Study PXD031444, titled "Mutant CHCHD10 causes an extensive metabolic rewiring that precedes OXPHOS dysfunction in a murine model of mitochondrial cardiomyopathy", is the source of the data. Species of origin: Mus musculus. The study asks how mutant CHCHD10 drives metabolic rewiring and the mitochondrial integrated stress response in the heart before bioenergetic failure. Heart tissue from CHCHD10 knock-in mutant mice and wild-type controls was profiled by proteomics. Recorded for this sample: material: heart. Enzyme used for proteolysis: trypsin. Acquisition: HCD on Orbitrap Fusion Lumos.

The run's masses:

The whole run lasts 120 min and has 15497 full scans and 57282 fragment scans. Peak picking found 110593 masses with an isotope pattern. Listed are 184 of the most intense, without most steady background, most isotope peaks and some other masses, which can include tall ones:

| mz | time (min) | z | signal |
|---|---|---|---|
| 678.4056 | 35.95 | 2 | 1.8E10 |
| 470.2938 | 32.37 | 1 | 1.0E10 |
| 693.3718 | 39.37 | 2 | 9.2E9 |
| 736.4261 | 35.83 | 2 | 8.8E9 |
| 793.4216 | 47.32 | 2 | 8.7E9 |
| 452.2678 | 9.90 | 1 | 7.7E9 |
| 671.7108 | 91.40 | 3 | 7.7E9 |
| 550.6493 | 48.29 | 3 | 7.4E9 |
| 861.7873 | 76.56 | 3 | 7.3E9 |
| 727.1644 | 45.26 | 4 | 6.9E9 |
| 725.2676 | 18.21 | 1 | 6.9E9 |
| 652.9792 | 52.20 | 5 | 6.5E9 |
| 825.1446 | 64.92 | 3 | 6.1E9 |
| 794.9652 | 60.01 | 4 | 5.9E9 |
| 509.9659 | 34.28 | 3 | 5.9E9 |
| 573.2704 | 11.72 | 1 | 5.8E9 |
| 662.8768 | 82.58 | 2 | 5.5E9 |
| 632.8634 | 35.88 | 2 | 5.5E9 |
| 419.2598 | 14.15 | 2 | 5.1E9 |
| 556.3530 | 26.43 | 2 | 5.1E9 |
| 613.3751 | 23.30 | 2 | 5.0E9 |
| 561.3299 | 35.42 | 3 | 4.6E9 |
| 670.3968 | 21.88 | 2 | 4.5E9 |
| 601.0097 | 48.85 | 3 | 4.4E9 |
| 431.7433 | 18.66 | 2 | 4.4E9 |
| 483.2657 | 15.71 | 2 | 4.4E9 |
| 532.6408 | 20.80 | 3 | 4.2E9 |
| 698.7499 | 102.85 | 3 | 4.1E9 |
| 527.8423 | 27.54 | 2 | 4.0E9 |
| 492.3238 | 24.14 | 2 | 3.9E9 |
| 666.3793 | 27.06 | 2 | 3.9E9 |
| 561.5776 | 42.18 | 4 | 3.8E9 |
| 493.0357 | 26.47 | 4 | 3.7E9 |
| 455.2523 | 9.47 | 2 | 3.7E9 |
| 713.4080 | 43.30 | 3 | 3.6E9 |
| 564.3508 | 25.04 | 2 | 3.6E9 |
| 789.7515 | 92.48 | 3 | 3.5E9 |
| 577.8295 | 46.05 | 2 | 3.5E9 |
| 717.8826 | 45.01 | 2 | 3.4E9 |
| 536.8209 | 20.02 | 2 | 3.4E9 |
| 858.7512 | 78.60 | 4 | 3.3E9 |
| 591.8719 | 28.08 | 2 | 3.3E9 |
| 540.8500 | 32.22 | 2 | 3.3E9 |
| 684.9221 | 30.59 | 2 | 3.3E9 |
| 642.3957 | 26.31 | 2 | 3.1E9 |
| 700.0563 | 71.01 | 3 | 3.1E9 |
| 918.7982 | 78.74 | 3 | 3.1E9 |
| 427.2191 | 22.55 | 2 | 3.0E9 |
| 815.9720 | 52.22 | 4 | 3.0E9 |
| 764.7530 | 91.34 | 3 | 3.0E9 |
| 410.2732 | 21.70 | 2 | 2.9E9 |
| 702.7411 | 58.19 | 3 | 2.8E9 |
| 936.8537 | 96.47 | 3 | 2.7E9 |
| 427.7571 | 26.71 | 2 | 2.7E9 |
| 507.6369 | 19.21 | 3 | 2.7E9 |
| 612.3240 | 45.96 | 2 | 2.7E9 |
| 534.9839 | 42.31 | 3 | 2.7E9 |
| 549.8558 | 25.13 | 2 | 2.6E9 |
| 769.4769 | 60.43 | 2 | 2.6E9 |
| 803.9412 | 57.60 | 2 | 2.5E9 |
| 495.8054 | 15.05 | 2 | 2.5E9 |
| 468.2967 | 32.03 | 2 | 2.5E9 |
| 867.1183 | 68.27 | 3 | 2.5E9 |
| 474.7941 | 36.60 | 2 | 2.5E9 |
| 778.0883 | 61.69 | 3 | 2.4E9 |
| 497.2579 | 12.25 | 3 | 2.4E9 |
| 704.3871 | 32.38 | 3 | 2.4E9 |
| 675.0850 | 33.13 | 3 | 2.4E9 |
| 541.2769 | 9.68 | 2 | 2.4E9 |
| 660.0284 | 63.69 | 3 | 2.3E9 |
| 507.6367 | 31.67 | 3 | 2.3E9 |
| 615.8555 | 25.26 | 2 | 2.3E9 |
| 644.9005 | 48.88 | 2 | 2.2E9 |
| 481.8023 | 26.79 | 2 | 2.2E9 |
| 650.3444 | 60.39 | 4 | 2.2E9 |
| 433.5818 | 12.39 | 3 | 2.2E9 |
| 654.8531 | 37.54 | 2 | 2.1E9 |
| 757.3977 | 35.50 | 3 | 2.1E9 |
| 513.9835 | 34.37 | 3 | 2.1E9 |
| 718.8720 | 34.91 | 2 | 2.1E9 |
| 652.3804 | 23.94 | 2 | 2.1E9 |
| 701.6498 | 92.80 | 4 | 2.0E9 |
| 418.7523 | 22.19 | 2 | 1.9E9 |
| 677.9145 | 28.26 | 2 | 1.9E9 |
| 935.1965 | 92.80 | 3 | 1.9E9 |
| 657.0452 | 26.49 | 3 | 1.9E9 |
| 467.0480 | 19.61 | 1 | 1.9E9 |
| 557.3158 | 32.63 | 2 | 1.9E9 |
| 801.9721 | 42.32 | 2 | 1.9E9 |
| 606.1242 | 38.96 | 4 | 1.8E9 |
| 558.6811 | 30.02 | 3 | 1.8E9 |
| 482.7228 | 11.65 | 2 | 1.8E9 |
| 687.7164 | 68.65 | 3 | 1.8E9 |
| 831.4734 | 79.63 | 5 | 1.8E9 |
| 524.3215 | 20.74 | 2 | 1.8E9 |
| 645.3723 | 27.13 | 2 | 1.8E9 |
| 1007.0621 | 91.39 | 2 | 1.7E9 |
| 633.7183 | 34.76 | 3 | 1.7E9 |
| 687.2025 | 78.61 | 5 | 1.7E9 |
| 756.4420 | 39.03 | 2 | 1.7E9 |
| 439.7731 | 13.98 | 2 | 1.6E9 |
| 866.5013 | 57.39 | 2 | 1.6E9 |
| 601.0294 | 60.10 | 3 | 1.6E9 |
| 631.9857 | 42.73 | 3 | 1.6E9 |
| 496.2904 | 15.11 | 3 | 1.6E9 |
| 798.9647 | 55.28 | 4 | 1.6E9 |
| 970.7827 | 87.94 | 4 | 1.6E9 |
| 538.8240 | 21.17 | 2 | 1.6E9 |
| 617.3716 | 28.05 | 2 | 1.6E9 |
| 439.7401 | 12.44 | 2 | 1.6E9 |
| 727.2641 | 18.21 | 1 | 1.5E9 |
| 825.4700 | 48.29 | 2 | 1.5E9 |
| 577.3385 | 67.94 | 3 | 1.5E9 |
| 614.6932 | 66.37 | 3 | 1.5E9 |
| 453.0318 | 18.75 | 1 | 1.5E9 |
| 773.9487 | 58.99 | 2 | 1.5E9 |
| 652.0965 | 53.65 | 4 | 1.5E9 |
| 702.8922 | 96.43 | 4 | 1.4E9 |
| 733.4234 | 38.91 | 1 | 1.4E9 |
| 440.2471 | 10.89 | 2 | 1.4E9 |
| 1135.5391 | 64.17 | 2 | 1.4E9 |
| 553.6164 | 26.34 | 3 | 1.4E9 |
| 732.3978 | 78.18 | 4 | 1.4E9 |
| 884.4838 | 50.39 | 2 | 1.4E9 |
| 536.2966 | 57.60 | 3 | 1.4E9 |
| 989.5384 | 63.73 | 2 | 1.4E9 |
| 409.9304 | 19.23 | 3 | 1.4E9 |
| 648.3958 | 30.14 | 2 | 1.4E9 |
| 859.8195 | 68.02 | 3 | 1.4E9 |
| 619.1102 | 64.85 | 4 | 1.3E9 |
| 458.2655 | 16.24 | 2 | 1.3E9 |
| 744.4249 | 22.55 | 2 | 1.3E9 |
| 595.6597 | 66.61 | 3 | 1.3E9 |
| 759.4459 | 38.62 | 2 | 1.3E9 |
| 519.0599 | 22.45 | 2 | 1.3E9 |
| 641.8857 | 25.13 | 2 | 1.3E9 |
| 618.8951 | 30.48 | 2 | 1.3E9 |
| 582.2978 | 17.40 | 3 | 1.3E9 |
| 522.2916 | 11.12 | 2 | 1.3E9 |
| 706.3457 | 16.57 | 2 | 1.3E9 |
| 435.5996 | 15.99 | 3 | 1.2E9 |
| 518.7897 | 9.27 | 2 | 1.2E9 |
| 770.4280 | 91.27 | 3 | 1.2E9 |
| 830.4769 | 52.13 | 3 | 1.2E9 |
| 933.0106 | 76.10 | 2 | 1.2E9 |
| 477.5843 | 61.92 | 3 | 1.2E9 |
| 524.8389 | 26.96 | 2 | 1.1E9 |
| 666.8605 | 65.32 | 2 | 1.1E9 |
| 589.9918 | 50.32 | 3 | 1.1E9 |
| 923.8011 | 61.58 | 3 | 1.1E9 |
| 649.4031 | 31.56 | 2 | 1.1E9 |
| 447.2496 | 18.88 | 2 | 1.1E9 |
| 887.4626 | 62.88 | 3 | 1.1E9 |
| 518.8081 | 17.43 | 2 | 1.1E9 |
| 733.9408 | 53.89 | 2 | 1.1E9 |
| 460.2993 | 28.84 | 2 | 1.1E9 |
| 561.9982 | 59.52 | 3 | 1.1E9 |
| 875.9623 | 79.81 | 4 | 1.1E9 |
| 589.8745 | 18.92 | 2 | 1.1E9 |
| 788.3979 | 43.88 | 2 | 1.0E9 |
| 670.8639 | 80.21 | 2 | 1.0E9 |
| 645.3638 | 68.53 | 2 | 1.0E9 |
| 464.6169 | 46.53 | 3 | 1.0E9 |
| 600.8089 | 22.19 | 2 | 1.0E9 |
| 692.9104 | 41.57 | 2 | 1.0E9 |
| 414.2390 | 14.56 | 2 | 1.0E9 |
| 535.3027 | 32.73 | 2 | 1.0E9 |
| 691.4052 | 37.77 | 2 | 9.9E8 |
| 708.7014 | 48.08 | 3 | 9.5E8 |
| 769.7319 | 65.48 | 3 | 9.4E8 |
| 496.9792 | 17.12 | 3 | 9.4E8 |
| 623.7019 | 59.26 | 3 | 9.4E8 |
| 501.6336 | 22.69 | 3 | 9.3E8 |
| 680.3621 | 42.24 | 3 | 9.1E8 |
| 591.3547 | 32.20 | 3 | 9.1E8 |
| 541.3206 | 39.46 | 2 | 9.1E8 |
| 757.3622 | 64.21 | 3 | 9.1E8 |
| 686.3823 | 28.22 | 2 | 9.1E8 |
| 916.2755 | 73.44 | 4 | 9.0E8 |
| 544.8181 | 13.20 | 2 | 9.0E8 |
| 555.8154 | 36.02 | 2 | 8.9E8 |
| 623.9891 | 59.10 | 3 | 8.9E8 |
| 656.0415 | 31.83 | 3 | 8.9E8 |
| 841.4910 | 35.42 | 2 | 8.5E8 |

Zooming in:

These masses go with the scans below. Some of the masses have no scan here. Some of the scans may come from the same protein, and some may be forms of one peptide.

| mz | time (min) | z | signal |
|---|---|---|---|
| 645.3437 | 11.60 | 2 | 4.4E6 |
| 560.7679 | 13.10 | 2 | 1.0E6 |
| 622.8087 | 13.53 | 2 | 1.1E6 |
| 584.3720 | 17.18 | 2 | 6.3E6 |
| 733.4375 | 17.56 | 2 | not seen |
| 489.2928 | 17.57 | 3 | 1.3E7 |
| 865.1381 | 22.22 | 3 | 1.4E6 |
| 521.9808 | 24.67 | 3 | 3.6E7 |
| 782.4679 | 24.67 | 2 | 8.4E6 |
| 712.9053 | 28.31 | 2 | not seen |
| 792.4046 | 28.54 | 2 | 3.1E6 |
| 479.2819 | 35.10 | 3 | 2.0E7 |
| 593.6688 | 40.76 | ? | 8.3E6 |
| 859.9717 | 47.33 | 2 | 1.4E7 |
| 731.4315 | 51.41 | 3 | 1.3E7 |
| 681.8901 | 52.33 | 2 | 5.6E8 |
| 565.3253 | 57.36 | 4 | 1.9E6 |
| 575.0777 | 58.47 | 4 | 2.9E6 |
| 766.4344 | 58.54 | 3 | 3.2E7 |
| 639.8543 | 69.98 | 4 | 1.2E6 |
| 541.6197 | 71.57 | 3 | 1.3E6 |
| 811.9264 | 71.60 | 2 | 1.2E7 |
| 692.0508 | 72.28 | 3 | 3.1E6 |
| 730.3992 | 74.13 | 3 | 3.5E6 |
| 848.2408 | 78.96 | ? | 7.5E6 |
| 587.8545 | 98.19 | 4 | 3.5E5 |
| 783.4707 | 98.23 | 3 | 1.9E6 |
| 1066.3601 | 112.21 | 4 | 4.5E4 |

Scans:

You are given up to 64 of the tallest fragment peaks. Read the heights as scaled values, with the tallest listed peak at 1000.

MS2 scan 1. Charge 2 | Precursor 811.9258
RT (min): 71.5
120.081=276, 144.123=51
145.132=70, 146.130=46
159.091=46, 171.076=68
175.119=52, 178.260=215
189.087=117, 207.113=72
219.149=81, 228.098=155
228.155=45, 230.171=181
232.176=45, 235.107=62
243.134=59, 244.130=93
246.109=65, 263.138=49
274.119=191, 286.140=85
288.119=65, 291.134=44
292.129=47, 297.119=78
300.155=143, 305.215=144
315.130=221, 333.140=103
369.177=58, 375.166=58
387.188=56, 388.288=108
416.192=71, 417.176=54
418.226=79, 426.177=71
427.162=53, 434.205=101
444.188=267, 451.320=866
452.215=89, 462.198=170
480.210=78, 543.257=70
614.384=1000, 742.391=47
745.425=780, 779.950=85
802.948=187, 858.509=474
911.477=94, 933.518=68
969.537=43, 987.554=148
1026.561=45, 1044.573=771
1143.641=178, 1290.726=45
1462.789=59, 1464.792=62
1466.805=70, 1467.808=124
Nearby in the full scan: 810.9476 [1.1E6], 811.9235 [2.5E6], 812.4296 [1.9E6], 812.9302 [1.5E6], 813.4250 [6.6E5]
Best match: STGSFVGELMYK[TMTpro]
Certainty: firm, 99%
Other candidates: n/a
From: Electrogenic aspartate/glutamate antiporter SLC25A13, mitochondrial (Slc25a13, Q9QXX4)
Marked peaks: 120.081 [immonium F], 171.076 [b2-H2O], 189.087 [b2], 207.113 [int SF-CO], 228.098 [b3-H2O], 235.107 [int SF], 243.134 [int EL], 246.109 [b3], 274.119 [int GSF-H2O], 286.140 [int VGE], 292.129 [int GSF], 300.155 [int GEL], 305.215 [tag ion], 315.130 [b4-H2O], 333.140 [b4], 451.320 [y1], 452.215 [a5], 462.198 [b5-H2O], 480.210 [b5], 614.384 [y2], 745.425 [y3], 858.509 [y4], 969.537 [y5-H2O], 987.554 [y5], 1026.561 [y6-H2O], 1044.573 [y6], 1143.641 [y7]

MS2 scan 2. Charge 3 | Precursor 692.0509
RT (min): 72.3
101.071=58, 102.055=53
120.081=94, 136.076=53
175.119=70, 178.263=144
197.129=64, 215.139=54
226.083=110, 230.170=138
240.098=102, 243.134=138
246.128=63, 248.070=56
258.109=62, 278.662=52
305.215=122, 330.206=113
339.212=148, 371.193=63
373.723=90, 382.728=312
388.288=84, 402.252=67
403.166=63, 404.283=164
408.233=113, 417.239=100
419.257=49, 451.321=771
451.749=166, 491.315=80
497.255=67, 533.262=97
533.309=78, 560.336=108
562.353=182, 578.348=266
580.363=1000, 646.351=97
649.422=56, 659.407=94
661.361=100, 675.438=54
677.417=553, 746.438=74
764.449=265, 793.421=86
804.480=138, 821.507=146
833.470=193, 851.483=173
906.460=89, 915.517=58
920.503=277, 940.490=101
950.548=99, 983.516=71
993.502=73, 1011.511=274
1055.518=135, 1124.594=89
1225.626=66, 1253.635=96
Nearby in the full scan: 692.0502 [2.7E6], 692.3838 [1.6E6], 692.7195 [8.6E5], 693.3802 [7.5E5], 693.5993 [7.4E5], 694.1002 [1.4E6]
Best match: [TMTpro]-VSSVSSC[Carbamidomethyl]LEQLEK[TMTpro]
Certainty: firm, 99%
Other candidates: n/a
From: Huntingtin-interacting protein 1 (Hip1, Q8VD75)
Marked peaks: 101.071 [immonium Q], 102.055 [immonium E], 215.139 [int LE-CO], 240.098 [int EQ-H2O], 243.134 [int LE], 248.070 [int SC[Carbamidomethyl]], 258.109 [int EQ], 305.215 [tag ion], 371.193 [int LEQ], 402.252 [y4-H2O++], 403.166 [int C[Carbamidomethyl]LE], 404.283 [b1], 451.321 [y1], 491.315 [b2], 560.336 [b3-H2O], 562.353 [y2-H2O], 578.348 [b3], 580.363 [y2], 649.422 [a4], 659.407 [b4-H2O], 675.438 [y3-H2O], 677.417 [b4], 746.438 [b5-H2O], 764.449 [b5], 804.480 [y4-NH3], 821.507 [y4], 833.470 [b6-H2O], 851.483 [b6], 950.548 [y5], 983.516 [a7], 993.502 [b7-H2O], 1011.511 [b7], 1124.594 [b8], 1253.635 [b9]

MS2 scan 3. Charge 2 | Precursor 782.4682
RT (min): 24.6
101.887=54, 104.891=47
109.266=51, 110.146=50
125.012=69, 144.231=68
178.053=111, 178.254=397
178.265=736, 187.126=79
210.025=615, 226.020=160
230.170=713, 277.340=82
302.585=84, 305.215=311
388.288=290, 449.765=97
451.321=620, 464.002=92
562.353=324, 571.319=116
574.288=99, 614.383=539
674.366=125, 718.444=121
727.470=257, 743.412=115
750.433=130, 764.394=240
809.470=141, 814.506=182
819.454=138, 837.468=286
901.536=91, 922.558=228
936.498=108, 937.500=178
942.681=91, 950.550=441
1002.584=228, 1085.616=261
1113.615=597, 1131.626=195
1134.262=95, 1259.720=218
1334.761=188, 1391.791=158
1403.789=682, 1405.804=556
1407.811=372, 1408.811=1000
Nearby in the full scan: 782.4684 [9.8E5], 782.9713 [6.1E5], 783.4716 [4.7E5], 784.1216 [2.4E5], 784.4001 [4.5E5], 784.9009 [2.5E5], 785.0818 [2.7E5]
Best match: K[TMTpro]ETSSLYK[TMTpro]
Certainty: tentative, 50%
Other candidates: [TMTpro]-KETSSLYK[TMTpro], tentative, 45%
From: Protein NipSnap homolog 2 (Nipsnap2, O55126)
Marked peaks, assuming the first: 305.215 [tag ion], 451.321 [y1], 562.353 [b2], 614.383 [y2], 727.470 [y3], 750.433 [b4], 809.470 [a5], 814.506 [y4], 819.454 [b5-H2O], 837.468 [b5], 901.536 [y5], 922.558 [a6], 950.550 [b6], 1002.584 [y6], 1085.616 [a7], 1113.615 [b7], 1131.626 [y7]

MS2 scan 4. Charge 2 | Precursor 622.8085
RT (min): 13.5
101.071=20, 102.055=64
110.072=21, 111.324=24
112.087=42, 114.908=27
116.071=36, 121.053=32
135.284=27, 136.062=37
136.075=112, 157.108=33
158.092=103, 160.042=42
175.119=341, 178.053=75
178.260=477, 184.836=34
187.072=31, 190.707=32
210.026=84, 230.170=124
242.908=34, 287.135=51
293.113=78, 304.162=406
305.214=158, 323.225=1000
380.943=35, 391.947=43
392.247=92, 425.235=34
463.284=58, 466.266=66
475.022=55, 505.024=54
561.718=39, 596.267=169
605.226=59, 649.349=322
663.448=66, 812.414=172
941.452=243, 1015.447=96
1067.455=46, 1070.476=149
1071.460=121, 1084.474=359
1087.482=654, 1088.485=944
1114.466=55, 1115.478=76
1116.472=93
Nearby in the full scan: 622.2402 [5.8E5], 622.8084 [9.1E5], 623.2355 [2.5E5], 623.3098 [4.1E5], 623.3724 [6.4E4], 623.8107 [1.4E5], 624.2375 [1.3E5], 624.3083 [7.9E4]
Best match: [TMTpro]-SAGEYEER
Certainty: firm, 99%
Other candidates: n/a
From: Smoothelin (Smtn, Q921U8)
Marked peaks: 102.055 [immonium E], 112.087 [immonium R-NH3], 136.075 [immonium Y], 157.108 [y1-H2O], 158.092 [y1-NH3], 175.119 [y1], 287.135 [y2-NH3], 304.162 [y2], 305.214 [tag ion], 392.247 [b1], 463.284 [b2], 596.267 [y4], 649.349 [b4], 812.414 [b5], 941.452 [b6]

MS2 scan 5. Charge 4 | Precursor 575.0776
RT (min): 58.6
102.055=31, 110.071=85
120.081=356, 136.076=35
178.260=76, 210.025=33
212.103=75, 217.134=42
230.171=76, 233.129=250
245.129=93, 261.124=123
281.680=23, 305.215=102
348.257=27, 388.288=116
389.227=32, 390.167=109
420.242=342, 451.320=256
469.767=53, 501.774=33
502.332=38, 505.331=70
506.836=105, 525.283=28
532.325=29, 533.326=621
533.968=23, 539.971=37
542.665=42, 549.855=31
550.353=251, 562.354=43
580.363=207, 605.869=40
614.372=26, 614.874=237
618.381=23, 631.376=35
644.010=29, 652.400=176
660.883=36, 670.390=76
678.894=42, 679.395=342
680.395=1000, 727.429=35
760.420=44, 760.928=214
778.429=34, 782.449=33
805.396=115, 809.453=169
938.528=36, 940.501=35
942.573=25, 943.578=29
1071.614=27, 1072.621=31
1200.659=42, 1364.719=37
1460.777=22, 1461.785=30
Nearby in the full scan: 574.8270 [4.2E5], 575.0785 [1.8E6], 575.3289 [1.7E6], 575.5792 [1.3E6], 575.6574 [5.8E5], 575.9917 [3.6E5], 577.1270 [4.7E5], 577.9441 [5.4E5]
Best match: [TMTpro]-DLFPYEESK[TMTpro]EK[TMTpro]
Certainty: firm, 99%
Other candidates: n/a
From: Hepatoma-derived growth factor (Hdgf, P51859)
Marked peaks: 102.055 [immonium E], 120.081 [immonium F], 136.076 [immonium Y], 217.134 [int FP-CO], 233.129 [int PY-CO], 245.129 [int FP], 261.124 [int PY], 281.680 [y2-H2O++], 305.215 [tag ion], 390.167 [int PYE], 420.242 [b1], 451.320 [y1], 505.331 [a2], 506.836 [y3++], 533.326 [b2], 539.971 [y8+++], 550.353 [y4++], 562.354 [y2-H2O], 580.363 [y2], 605.869 [y5-H2O++], 614.874 [y5++], 652.400 [a3], 670.390 [y6-H2O++], 679.395 [y6++], 680.395 [b3], 760.928 [y7++], 778.429 [int EESK[TMTpro]], 809.453 [y8++]

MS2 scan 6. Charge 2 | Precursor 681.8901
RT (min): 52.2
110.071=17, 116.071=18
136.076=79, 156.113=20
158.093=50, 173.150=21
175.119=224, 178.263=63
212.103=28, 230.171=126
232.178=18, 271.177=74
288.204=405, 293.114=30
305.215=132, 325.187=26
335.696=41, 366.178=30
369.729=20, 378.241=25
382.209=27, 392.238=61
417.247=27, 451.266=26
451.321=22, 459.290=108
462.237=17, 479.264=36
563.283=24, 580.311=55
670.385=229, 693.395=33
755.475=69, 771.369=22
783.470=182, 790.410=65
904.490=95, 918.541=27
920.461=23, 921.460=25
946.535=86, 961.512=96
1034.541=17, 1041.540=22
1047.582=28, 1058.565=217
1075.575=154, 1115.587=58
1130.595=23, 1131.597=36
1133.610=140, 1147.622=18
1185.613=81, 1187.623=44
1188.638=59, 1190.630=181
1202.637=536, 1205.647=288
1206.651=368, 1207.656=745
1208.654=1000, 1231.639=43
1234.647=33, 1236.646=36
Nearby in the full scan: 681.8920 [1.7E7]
Best match: [TMTpro]-PGPNIYELR
Certainty: firm, 99%
Other candidates: n/a
From: Protein NipSnap homolog 2 (Nipsnap2, O55126)
Marked peaks: 136.076 [immonium Y], 158.093 [y1-NH3], 175.119 [y1], 271.177 [y2-NH3], 288.204 [y2], 305.215 [tag ion], 325.187 [int PNI], 382.209 [int GPNI], 417.247 [y3], 459.290 [b2], 563.283 [y4-NH3], 580.311 [y4], 670.385 [b4], 693.395 [y5], 755.475 [a5], 783.470 [b5], 790.410 [y6-NH3], 904.490 [y7], 918.541 [a6], 946.535 [b6], 961.512 [y8], 1047.582 [a7], 1075.575 [b7]

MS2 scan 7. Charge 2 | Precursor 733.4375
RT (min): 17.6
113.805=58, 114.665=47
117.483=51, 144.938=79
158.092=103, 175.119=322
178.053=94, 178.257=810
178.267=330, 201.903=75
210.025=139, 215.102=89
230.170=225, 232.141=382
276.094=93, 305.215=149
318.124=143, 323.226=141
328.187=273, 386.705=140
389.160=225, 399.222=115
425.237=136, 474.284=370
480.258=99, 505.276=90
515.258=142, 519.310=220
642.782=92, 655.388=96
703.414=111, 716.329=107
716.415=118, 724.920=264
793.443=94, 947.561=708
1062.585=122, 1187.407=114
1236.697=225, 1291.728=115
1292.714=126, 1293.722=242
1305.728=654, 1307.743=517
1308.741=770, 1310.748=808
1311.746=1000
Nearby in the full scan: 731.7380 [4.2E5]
Best match: [TMTpro]-VDK[TMTpro]GPEGR
Certainty: firm, 99%
Other candidates: n/a
From: Smoothelin (Smtn, Q921U8)
Marked peaks: 158.092 [y1-NH3], 175.119 [y1], 232.141 [y2], 305.215 [tag ion], 474.284 [y6++], 515.258 [y5], 519.310 [b2], 724.920 [p-NH3++], 947.561 [y6], 1062.585 [y7]

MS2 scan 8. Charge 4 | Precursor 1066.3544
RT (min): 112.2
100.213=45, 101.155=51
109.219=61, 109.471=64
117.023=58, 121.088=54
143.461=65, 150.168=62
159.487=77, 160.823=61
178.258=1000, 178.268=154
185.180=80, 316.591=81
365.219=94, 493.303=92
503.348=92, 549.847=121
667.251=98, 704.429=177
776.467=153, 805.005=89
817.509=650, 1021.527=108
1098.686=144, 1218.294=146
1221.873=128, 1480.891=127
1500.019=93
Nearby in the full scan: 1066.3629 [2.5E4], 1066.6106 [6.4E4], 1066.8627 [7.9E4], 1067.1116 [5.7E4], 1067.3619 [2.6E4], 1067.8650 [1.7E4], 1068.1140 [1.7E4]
Best match: [TMTpro]-VVSNLPAITMEEVAPVSVSDAALLAPEEIK[TMTpro]EK[TMTpro]
Certainty: tentative, 60%
Other candidates: n/a
From: U3 small nucleolar ribonucleoprotein protein MPP10 (Mphosph10, Q810V0), if the peptide is right
Marked peaks: 503.348 [b2], 704.429 [b4], 776.467 [y8++], 817.509 [b5], 1098.686 [b8], 1480.891 [y7]

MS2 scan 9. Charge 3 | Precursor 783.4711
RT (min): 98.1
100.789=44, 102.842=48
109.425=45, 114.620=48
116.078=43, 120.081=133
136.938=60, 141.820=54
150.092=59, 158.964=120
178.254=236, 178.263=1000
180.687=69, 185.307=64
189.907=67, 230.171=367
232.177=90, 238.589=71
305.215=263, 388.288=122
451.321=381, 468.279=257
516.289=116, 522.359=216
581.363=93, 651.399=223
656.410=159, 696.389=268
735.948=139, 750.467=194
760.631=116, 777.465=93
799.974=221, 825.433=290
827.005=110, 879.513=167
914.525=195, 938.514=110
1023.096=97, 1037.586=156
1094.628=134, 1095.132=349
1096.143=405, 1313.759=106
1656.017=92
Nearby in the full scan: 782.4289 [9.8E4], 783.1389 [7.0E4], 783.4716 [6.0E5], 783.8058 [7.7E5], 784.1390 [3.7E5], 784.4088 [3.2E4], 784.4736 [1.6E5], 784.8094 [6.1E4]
Best match: [TMTpro]-YLDEIVK[TMTpro]EVEAK[TMTpro]
Certainty: firm, 99%
Other candidates: n/a
From: Nucleoprotein TPR (Tpr, F6ZDS4)
Marked peaks: 305.215 [tag ion], 451.321 [y1], 468.279 [b1], 522.359 [y2], 581.363 [b2], 651.399 [y3], 656.410 [y6++], 696.389 [b3], 750.467 [y4], 777.465 [p-H2O+++], 799.974 [b8++], 825.433 [b4], 827.005 [y9++], 879.513 [y5], 938.514 [b5], 1037.586 [b6]

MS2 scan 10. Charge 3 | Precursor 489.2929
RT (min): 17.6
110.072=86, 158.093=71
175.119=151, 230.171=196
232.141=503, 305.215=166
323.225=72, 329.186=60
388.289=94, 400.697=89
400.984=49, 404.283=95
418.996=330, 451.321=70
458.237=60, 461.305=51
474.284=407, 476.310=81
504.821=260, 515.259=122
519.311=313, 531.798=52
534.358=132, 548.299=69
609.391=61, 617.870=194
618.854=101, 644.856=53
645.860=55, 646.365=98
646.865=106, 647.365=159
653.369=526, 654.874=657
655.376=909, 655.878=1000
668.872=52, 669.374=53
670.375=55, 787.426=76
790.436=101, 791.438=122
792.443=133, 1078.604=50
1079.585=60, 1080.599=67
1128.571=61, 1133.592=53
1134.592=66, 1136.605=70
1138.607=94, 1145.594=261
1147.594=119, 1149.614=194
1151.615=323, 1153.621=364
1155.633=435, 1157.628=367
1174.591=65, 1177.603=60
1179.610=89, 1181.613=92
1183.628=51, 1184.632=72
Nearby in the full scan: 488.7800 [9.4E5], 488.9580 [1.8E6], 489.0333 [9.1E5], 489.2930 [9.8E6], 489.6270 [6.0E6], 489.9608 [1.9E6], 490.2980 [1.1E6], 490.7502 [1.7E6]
Same neutral mass as scan 7, in a different charge state and at about the same time. The peaks in common include that scan's b2, y1, y2, y5 and y6++.
Best match: [TMTpro]-VDK[TMTpro]GPEGR
Certainty: firm, 99%
Other candidates: n/a
From: Smoothelin (Smtn, Q921U8)
Marked peaks: 158.093 [y1-NH3], 175.119 [y1], 232.141 [y2], 305.215 [tag ion], 404.283 [b1], 458.237 [y4], 474.284 [y6++], 476.310 [b3++], 504.821 [b4++], 515.259 [y5], 519.311 [b2], 531.798 [y7++], 617.870 [b6++]

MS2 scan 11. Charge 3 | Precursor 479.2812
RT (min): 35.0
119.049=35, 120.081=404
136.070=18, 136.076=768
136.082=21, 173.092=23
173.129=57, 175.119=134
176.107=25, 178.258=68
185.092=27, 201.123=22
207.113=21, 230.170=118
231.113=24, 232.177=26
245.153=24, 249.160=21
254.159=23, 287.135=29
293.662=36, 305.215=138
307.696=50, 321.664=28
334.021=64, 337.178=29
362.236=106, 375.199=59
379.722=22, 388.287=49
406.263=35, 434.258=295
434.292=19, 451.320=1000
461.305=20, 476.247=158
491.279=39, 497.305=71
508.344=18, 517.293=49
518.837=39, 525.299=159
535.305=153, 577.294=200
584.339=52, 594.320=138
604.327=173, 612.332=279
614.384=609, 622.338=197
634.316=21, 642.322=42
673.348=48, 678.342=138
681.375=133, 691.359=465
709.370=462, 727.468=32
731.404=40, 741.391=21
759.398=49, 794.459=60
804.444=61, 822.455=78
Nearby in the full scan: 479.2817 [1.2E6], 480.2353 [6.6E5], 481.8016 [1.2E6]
Best match: [TMTpro]-ETSSLYK[TMTpro]
Certainty: firm, 98%
Other candidates: n/a
From: Protein NipSnap homolog 2 (Nipsnap2, O55126)
Marked peaks: 136.076 [immonium Y], 173.129 [int SL-CO], 201.123 [int SL], 305.215 [tag ion], 307.696 [y2++], 406.263 [a1], 434.258 [b1], 434.292 [y1-NH3], 451.320 [y1], 517.293 [b2-H2O], 535.305 [b2], 604.327 [b3-H2O], 614.384 [y2], 622.338 [b3], 681.375 [a4], 691.359 [b4-H2O], 709.370 [b4], 727.468 [y3], 794.459 [a5], 804.444 [b5-H2O], 822.455 [b5]
Probably co-isolated: [TMTpro]-GYSFTTTAER, 3+, precursor 479.58. Ions: 175.119 [y1], 375.199 [y3], 476.247 [y4], 525.299 [b2], 577.294 [y5], 612.332 [b3], 678.342 [y6], 759.398 [b4]

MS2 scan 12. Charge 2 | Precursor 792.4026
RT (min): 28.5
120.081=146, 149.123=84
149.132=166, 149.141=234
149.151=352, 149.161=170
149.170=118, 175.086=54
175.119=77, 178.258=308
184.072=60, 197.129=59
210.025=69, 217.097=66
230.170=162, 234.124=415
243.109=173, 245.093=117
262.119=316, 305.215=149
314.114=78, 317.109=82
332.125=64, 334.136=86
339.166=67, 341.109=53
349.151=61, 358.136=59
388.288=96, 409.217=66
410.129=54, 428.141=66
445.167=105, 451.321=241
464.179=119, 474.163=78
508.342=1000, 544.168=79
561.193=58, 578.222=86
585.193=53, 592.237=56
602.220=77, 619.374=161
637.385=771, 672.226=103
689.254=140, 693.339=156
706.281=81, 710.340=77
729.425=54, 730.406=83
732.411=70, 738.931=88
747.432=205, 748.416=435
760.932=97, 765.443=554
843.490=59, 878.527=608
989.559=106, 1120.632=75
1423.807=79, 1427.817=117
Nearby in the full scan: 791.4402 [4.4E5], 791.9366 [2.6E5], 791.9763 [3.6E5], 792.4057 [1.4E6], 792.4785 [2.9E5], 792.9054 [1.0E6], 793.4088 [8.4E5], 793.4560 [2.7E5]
Best match: NFSDNQLQEGK[TMTpro]
Certainty: firm, 99%
Other candidates: n/a
From: Transgelin-2 (Tagln2, Q9WVA4)
Marked peaks: 120.081 [immonium F], 234.124 [a2], 243.109 [int NQ], 245.093 [b2-NH3], 262.119 [b2], 305.215 [tag ion], 317.109 [int SDN], 332.125 [b3-NH3], 349.151 [b3], 358.136 [int DNQ], 445.167 [int SDNQ], 451.321 [y1], 464.179 [b4], 508.342 [y2], 561.193 [b5-NH3], 578.222 [b5], 619.374 [y3-H2O], 637.385 [y3], 689.254 [b6-NH3], 706.281 [b6], 747.432 [y4-H2O], 748.416 [y4-NH3], 765.443 [y4], 878.527 [y5], 989.559 [y6-NH3], 1120.632 [y7]

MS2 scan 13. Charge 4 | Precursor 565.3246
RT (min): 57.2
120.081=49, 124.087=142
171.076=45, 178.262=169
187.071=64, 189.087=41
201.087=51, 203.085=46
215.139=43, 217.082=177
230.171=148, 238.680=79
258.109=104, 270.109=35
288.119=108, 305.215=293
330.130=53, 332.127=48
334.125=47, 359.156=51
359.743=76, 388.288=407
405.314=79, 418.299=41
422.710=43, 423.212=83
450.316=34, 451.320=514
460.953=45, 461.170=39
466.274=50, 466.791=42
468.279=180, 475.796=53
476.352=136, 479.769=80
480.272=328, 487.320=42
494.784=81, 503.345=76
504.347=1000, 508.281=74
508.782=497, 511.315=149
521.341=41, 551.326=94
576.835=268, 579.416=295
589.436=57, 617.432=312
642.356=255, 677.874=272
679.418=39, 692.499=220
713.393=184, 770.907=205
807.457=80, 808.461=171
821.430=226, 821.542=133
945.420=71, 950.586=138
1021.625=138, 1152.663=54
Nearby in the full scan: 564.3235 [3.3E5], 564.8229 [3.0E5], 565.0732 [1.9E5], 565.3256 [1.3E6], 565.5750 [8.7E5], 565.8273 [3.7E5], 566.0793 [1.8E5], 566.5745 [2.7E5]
Best match: none found

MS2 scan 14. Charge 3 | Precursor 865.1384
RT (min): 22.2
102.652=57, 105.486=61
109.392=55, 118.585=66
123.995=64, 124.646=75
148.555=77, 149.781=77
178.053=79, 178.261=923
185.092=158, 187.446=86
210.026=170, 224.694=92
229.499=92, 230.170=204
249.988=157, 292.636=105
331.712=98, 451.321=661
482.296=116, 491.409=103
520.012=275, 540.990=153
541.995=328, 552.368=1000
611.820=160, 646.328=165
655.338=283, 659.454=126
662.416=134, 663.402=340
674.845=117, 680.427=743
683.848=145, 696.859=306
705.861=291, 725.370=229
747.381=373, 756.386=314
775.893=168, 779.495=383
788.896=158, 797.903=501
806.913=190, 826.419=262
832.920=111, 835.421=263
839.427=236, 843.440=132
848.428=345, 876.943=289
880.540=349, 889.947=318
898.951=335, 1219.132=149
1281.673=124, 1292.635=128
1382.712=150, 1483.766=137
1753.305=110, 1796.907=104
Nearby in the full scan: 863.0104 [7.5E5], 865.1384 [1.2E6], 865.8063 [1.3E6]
Best match: [TMTpro]-RLENGSSSSSTTTTTVQTK[TMTpro]
Certainty: firm, 99%
Other candidates: n/a
From: Smoothelin (Smtn, Q921U8)
Marked peaks: 331.712 [y3-H2O++], 451.321 [y1], 482.296 [y6-H2O++], 552.368 [y2], 611.820 [b9++], 646.328 [b10-H2O++], 655.338 [b10++], 662.416 [y3-H2O], 663.402 [y3-NH3], 680.427 [y3], 696.859 [b11-H2O++], 705.861 [b11++], 747.381 [b12-H2O++], 756.386 [b12++], 779.495 [y4], 797.903 [b13-H2O++], 806.913 [b13++], 848.428 [b14-H2O++], 880.540 [y5], 898.951 [b15-H2O++], 1292.635 [b10-NH3], 1796.907 [b15-H2O]

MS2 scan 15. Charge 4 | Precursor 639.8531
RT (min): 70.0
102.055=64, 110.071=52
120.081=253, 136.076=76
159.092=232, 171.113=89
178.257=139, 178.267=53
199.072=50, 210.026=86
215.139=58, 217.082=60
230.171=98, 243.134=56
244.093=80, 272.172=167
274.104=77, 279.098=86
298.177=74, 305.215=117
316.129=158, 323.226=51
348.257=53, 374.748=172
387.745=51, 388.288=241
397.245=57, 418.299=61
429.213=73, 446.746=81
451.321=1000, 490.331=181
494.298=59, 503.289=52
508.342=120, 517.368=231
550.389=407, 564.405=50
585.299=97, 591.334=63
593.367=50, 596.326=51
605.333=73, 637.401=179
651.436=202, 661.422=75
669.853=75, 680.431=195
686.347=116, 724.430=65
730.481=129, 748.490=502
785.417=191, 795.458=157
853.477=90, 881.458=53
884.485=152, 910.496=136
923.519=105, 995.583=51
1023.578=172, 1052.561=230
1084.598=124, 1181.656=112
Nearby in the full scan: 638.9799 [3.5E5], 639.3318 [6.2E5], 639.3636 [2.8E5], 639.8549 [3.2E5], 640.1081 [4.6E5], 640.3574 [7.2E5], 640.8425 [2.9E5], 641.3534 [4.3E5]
Best match: K[TMTpro]GFSEGLWEIENNPTVK[TMTpro]
Certainty: firm, 98%
Other candidates: n/a
From: Hepatoma-derived growth factor (Hdgf, P51859)
Marked peaks: 102.055 [immonium E], 120.081 [immonium F], 159.092 [immonium W], 171.113 [int GL], 199.072 [int SE-H2O], 215.139 [int EI-CO], 217.082 [int SE], 243.134 [int EI], 244.093 [int EN], 274.104 [int SEG], 298.177 [int PTV], 305.215 [tag ion], 316.129 [int WE], 374.748 [y4++], 429.213 [int LWE], 446.746 [b6-H2O++], 451.321 [y1], 490.331 [b2], 503.289 [b7-H2O++], 550.389 [y2], 596.326 [b8-H2O++], 605.333 [b8++], 637.401 [b3], 651.436 [y3], 669.853 [b9++], 724.430 [b4], 730.481 [y4-H2O], 748.490 [y4], 853.477 [b5], 910.496 [b6], 995.583 [a7], 1023.578 [b7]

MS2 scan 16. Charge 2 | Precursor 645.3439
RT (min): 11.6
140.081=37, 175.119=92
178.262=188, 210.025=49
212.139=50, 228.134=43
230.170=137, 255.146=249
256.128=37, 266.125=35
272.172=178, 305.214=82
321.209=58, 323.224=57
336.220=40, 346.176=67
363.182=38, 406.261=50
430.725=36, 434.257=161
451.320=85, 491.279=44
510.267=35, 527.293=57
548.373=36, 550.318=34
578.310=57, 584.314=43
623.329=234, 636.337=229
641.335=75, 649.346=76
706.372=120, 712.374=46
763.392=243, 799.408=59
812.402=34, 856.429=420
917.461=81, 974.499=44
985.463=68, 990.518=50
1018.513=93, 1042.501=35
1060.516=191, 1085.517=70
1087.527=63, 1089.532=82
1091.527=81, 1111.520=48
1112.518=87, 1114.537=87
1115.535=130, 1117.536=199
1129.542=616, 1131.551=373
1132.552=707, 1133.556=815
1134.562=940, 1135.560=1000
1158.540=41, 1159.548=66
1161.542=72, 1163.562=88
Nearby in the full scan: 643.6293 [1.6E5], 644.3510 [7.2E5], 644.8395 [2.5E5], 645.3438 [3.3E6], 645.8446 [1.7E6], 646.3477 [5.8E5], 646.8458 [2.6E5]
Best match: [TMTpro]-EGSAGGPGTPR
Certainty: firm, 99%
Other candidates: n/a
From: Smoothelin (Smtn, Q921U8)
Marked peaks: 175.119 [y1], 255.146 [y2-NH3], 256.128 [int PGT], 272.172 [y2], 305.214 [tag ion], 406.261 [a1], 434.257 [b1], 491.279 [b2], 510.267 [y5-NH3], 527.293 [y5], 550.318 [a3], 578.310 [b3], 584.314 [y6], 623.329 [y7-H2O], 636.337 [p-H2O++], 641.335 [y7], 649.346 [b4], 706.372 [b5], 712.374 [y8], 763.392 [b6], 799.408 [y9], 856.429 [y10], 917.461 [b8], 990.518 [a9], 1018.513 [b9]

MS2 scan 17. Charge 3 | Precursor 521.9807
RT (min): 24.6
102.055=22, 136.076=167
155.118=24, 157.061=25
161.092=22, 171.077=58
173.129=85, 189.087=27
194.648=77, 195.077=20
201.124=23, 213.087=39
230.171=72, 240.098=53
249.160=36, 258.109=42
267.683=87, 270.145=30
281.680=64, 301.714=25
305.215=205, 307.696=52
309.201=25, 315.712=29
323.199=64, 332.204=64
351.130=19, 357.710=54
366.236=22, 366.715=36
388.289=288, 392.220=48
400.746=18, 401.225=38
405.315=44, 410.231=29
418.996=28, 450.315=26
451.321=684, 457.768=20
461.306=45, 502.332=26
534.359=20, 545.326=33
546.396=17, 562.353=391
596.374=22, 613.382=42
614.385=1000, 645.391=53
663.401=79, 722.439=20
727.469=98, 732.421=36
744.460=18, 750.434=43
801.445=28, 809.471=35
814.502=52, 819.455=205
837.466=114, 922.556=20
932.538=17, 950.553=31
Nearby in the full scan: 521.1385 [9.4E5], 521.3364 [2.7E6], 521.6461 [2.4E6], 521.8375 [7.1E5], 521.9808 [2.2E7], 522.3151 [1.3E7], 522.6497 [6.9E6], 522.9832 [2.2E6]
Compared with scan 11, this peptide measures about 128.10 Da heavier. Shared peaks include that scan's y1, y2, y2++ and y3. Shifted by that mass: scan 11's b1 to 562.353 (b2 here), b2 to 663.401 (b3 here), b3 to 750.434 (b4 here), b4 to 837.466 (b5 here), b5 to 950.553 (b6 here).
Best match: K[TMTpro]ETSSLYK[TMTpro]
Certainty: fair, 75%
Other candidates: [TMTpro]-KETSSLYK[TMTpro], speculative, 10%
From: Protein NipSnap homolog 2 (Nipsnap2, O55126)
Marked peaks, assuming the first: 102.055 [immonium E], 136.076 [immonium Y], 161.092 [int TS-CO], 171.077 [int TS-H2O], 173.129 [int SL-CO], 189.087 [int TS], 201.124 [int SL], 281.680 [b2++], 305.215 [tag ion], 307.696 [y2++], 323.199 [b3-H2O++], 332.204 [b3++], 366.715 [b4-H2O++], 405.315 [a1], 410.231 [b5-H2O++], 451.321 [y1], 534.359 [a2], 545.326 [b2-NH3], 562.353 [b2], 596.374 [y2-H2O], 614.385 [y2], 645.391 [b3-H2O], 663.401 [b3], 722.439 [a4], 727.469 [y3], 732.421 [b4-H2O], 750.434 [b4], 809.471 [a5], 814.502 [y4], 819.455 [b5-H2O], 837.466 [b5], 922.556 [a6], 932.538 [b6-H2O], 950.553 [b6]

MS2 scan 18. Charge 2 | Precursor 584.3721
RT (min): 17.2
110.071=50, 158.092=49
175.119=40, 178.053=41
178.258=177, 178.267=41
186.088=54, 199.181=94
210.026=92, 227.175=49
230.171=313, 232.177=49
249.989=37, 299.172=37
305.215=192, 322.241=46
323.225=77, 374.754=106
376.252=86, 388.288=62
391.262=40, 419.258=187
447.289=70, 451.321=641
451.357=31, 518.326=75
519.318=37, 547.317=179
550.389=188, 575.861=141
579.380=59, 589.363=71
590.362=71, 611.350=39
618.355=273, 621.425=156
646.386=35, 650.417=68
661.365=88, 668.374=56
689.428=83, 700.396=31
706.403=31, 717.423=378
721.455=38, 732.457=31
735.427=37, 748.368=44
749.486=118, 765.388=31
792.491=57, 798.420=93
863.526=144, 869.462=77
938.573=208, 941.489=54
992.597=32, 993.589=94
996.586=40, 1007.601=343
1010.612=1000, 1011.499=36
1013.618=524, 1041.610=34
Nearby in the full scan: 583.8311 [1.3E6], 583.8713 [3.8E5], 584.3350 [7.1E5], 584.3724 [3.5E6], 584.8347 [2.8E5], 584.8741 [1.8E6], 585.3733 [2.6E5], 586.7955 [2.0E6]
Best match: not identified

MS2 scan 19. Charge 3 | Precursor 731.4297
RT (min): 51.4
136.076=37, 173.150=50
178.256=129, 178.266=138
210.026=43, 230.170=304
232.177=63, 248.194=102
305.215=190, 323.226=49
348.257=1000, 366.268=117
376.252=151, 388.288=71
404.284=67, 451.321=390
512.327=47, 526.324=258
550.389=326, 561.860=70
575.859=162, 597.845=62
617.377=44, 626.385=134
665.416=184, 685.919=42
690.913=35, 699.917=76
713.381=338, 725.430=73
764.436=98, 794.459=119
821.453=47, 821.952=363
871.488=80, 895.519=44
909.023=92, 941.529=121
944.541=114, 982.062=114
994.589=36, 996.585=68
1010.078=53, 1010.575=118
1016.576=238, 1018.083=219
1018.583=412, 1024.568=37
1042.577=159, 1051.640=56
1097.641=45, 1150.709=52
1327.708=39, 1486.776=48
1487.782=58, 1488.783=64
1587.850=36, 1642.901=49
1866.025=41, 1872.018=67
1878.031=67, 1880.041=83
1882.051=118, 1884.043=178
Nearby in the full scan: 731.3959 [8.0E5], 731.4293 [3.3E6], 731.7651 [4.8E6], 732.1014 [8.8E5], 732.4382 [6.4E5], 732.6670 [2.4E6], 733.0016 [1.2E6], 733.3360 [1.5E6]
Best match: [TMTpro]-AGK[TMTpro]GEVTFEDVK[TMTpro]
Certainty: firm, 99%
Other candidates: n/a
From: Electrogenic aspartate/glutamate antiporter SLC25A13, mitochondrial (Slc25a13, Q9QXX4)
Marked peaks: 305.215 [tag ion], 348.257 [a1], 376.252 [b1], 451.321 [y1], 526.324 [b5++], 550.389 [y2], 575.859 [b6++], 617.377 [b7-H2O++], 626.385 [b7++], 665.416 [y3], 690.913 [b8-H2O++], 699.917 [b8++], 725.430 [p-H2O+++], 764.436 [b9++], 794.459 [y4], 821.952 [b10++], 871.488 [b11++], 909.023 [y11++], 941.529 [y5], 1024.568 [y6-H2O], 1042.577 [y6], 1051.640 [b5], 1150.709 [b6], 1327.708 [y9], 1642.901 [b10]

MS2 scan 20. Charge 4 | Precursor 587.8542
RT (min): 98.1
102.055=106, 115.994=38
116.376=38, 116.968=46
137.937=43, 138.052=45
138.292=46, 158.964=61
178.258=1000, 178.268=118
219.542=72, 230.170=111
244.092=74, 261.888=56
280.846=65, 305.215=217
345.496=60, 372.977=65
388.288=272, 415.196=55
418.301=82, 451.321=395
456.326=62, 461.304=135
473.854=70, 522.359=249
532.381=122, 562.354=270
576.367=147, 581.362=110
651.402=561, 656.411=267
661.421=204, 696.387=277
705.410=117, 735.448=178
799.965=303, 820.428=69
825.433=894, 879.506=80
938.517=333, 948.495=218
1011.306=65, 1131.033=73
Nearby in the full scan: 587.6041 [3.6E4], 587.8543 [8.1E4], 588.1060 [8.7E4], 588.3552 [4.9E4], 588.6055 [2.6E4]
Same neutral mass as scan 9, in a different charge state and at about the same time. Shared peaks include scan 9's b4, b5, b8++, y1, y2, y3, y5 and y6++.
Best match: [TMTpro]-YLDEIVK[TMTpro]EVEAK[TMTpro]
Certainty: firm, 99%
Other candidates: n/a
From: Nucleoprotein TPR (Tpr, F6ZDS4)
Marked peaks: 102.055 [immonium E], 305.215 [tag ion], 451.321 [y1], 522.359 [y2], 532.381 [int VK[TMTpro]], 562.354 [int K[TMTpro]E], 581.362 [b2], 651.402 [y3], 656.411 [y6++], 661.421 [int VK[TMTpro]E], 696.387 [b3], 735.448 [b7++], 799.965 [b8++], 825.433 [b4], 879.506 [y5], 938.517 [b5]

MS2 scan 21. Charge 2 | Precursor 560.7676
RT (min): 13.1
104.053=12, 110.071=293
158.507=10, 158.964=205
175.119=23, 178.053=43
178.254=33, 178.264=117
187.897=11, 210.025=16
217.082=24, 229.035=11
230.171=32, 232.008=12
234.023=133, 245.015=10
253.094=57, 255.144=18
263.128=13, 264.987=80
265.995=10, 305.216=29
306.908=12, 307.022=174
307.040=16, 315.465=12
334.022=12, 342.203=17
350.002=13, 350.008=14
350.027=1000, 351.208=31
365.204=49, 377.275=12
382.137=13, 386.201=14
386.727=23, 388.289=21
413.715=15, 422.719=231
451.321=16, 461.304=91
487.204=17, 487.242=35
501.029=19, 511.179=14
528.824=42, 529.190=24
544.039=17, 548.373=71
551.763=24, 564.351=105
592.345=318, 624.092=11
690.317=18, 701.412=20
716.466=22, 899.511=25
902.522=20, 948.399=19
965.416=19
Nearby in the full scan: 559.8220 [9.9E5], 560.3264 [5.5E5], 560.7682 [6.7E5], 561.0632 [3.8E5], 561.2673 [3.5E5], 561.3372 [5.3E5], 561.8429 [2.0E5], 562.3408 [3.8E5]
Best match: no peptide assigned

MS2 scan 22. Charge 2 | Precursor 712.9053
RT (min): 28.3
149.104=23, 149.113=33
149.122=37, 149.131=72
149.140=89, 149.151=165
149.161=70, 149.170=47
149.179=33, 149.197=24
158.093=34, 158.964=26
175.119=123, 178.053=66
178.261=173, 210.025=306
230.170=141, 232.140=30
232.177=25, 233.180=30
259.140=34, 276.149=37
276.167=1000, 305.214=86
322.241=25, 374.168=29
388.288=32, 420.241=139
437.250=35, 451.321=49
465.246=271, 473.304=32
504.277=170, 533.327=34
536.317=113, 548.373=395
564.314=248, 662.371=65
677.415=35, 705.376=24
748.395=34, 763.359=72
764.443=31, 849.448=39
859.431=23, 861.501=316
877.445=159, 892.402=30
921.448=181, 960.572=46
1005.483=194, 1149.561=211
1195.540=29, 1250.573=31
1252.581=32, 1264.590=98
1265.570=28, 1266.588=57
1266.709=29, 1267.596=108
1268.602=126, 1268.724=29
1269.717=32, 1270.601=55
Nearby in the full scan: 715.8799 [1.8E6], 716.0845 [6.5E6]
Best match: [TMTpro]-C[Carbamidomethyl]VPSEPK[TMTpro]
Certainty: firm, 99%
Other candidates: n/a
From: 2',5'-phosphodiesterase 12 (Pde12, Q3TIU4)
Marked peaks: 305.214 [tag ion], 437.250 [a1], 451.321 [y1], 465.246 [b1], 536.317 [a2], 548.373 [y2], 564.314 [b2], 677.415 [y3], 748.395 [b4], 764.443 [y4], 849.448 [a5], 859.431 [b5-H2O], 861.501 [y5], 877.445 [b5], 960.572 [y6]
Probably co-isolated: [TMTpro]-DLEGSDIDTR, 2+, precursor 712.87. Ions: 175.119 [y1], 276.167 [y2], 504.277 [y4], 533.327 [b2], 662.371 [b3], 763.359 [y7], 892.402 [y8], 921.448 [b6], 1005.483 [y9], 1149.561 [b8]

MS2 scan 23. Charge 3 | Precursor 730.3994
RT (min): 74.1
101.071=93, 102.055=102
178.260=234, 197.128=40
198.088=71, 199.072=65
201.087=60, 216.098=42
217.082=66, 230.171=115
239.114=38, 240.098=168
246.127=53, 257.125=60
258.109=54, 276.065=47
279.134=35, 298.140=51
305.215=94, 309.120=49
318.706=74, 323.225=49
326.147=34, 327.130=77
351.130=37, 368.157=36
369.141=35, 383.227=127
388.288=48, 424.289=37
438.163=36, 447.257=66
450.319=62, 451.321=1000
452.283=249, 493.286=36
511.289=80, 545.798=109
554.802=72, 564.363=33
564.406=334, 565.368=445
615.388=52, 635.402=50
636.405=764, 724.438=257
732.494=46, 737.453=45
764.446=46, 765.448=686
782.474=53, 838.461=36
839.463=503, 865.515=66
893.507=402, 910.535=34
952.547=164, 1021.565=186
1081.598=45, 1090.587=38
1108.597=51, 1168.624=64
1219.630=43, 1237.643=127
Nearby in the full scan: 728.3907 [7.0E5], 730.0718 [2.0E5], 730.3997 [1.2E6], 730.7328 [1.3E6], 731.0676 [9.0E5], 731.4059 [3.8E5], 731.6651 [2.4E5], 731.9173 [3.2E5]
Best match: [TMTpro]-FLAEQQSEIDC[Carbamidomethyl]LK[TMTpro]
Certainty: firm, 99%
Other candidates: n/a
From: Nucleoprotein TPR (Tpr, F6ZDS4)
Marked peaks: 101.071 [immonium Q], 102.055 [immonium E], 198.088 [int QS-H2O], 199.072 [int SE-H2O], 201.087 [int AE], 216.098 [int QS], 217.082 [int SE], 240.098 [int EQ-H2O], 257.125 [int QQ], 258.109 [int EQ], 276.065 [int DC[Carbamidomethyl]], 305.215 [tag ion], 424.289 [a1], 451.321 [y1], 452.283 [b1], 564.406 [y2], 565.368 [b2], 636.405 [b3], 724.438 [y3], 737.453 [a4], 765.448 [b4], 839.463 [y4], 865.515 [a5], 893.507 [b5], 952.547 [y5], 1021.565 [b6], 1081.598 [y6], 1090.587 [b7-H2O], 1108.597 [b7], 1168.624 [y7], 1219.630 [b8-H2O], 1237.643 [b8]

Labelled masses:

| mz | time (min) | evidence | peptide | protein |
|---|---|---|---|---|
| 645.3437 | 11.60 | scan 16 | [TMTpro]-EGSAGGPGTPR | Smtn |
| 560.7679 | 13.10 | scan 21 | not assigned | - |
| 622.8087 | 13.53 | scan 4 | [TMTpro]-SAGEYEER | Smtn |
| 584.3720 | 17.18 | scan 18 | not assigned | - |
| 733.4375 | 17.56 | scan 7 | [TMTpro]-VDK[TMTpro]GPEGR | Smtn |
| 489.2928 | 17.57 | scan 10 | [TMTpro]-VDK[TMTpro]GPEGR | Smtn |
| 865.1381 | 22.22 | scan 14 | [TMTpro]-RLENGSSSSSTTTTTVQTK[TMTpro] | Smtn |
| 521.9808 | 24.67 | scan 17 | K[TMTpro]ETSSLYK[TMTpro] (site uncertain) | Nipsnap2 |
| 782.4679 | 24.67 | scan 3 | K[TMTpro]ETSSLYK[TMTpro] (site uncertain) | Nipsnap2 |
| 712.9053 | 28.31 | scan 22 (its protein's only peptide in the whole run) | [TMTpro]-C[Carbamidomethyl]VPSEPK[TMTpro] | Pde12 (rests on one peptide) |
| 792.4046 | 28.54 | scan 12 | NFSDNQLQEGK[TMTpro] | Tagln2 |
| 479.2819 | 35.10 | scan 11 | [TMTpro]-ETSSLYK[TMTpro] | Nipsnap2 |
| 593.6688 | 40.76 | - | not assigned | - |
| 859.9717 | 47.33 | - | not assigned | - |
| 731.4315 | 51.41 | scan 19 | [TMTpro]-AGK[TMTpro]GEVTFEDVK[TMTpro] | Slc25a13 |
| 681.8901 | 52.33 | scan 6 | [TMTpro]-PGPNIYELR | Nipsnap2 |
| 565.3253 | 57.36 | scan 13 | not assigned | - |
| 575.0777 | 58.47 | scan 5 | [TMTpro]-DLFPYEESK[TMTpro]EK[TMTpro] | Hdgf |
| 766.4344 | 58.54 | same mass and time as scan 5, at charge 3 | [TMTpro]-DLFPYEESK[TMTpro]EK[TMTpro] | Hdgf |
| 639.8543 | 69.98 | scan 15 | K[TMTpro]GFSEGLWEIENNPTVK[TMTpro] | Hdgf |
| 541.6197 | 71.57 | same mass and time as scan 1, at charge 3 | STGSFVGELMYK[TMTpro] | Slc25a13 |
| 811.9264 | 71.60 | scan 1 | STGSFVGELMYK[TMTpro] | Slc25a13 |
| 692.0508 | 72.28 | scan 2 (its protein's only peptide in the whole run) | [TMTpro]-VSSVSSC[Carbamidomethyl]LEQLEK[TMTpro] | Hip1 (rests on one peptide) |
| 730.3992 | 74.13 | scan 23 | [TMTpro]-FLAEQQSEIDC[Carbamidomethyl]LK[TMTpro] | Tpr |
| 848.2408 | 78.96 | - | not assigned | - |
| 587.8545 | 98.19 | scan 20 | [TMTpro]-YLDEIVK[TMTpro]EVEAK[TMTpro] | Tpr |
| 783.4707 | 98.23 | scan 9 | [TMTpro]-YLDEIVK[TMTpro]EVEAK[TMTpro] | Tpr |
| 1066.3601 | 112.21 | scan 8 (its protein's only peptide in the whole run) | [TMTpro]-VVSNLPAITMEEVAPVSVSDAALLAPEEIK[TMTpro]EK[TMTpro] (uncertain) | Mphosph10, if the peptide is right (rests on one peptide) |

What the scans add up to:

- Scans 1 and 19: 2 peptides of Electrogenic aspartate/glutamate antiporter SLC25A13, mitochondrial (Slc25a13, Q9QXX4). These scans cover residues 102-113 and 362-373 of its 676 residues.
- Scans 3, 6, 11 and 17: 3 peptides of Protein NipSnap homolog 2 (Nipsnap2, O55126). These scans cover residues 63-70 and 177-185 of its 281 residues.
- Scans 4, 7, 10, 14 and 16: 4 peptides of Smoothelin (Smtn, Q921U8). These scans cover residues 101-108, 566-573, 692-710 and 780-790 of its 923 residues.
- Scans 5 and 15: 2 peptides of Hepatoma-derived growth factor (Hdgf, P51859). These scans cover residues 62-72 and 80-96 of its 237 residues.
- Scans 9, 20 and 23: 2 peptides of Nucleoprotein TPR (Tpr, F6ZDS4). These scans cover residues 102-114 and 496-507 of its 2431 residues.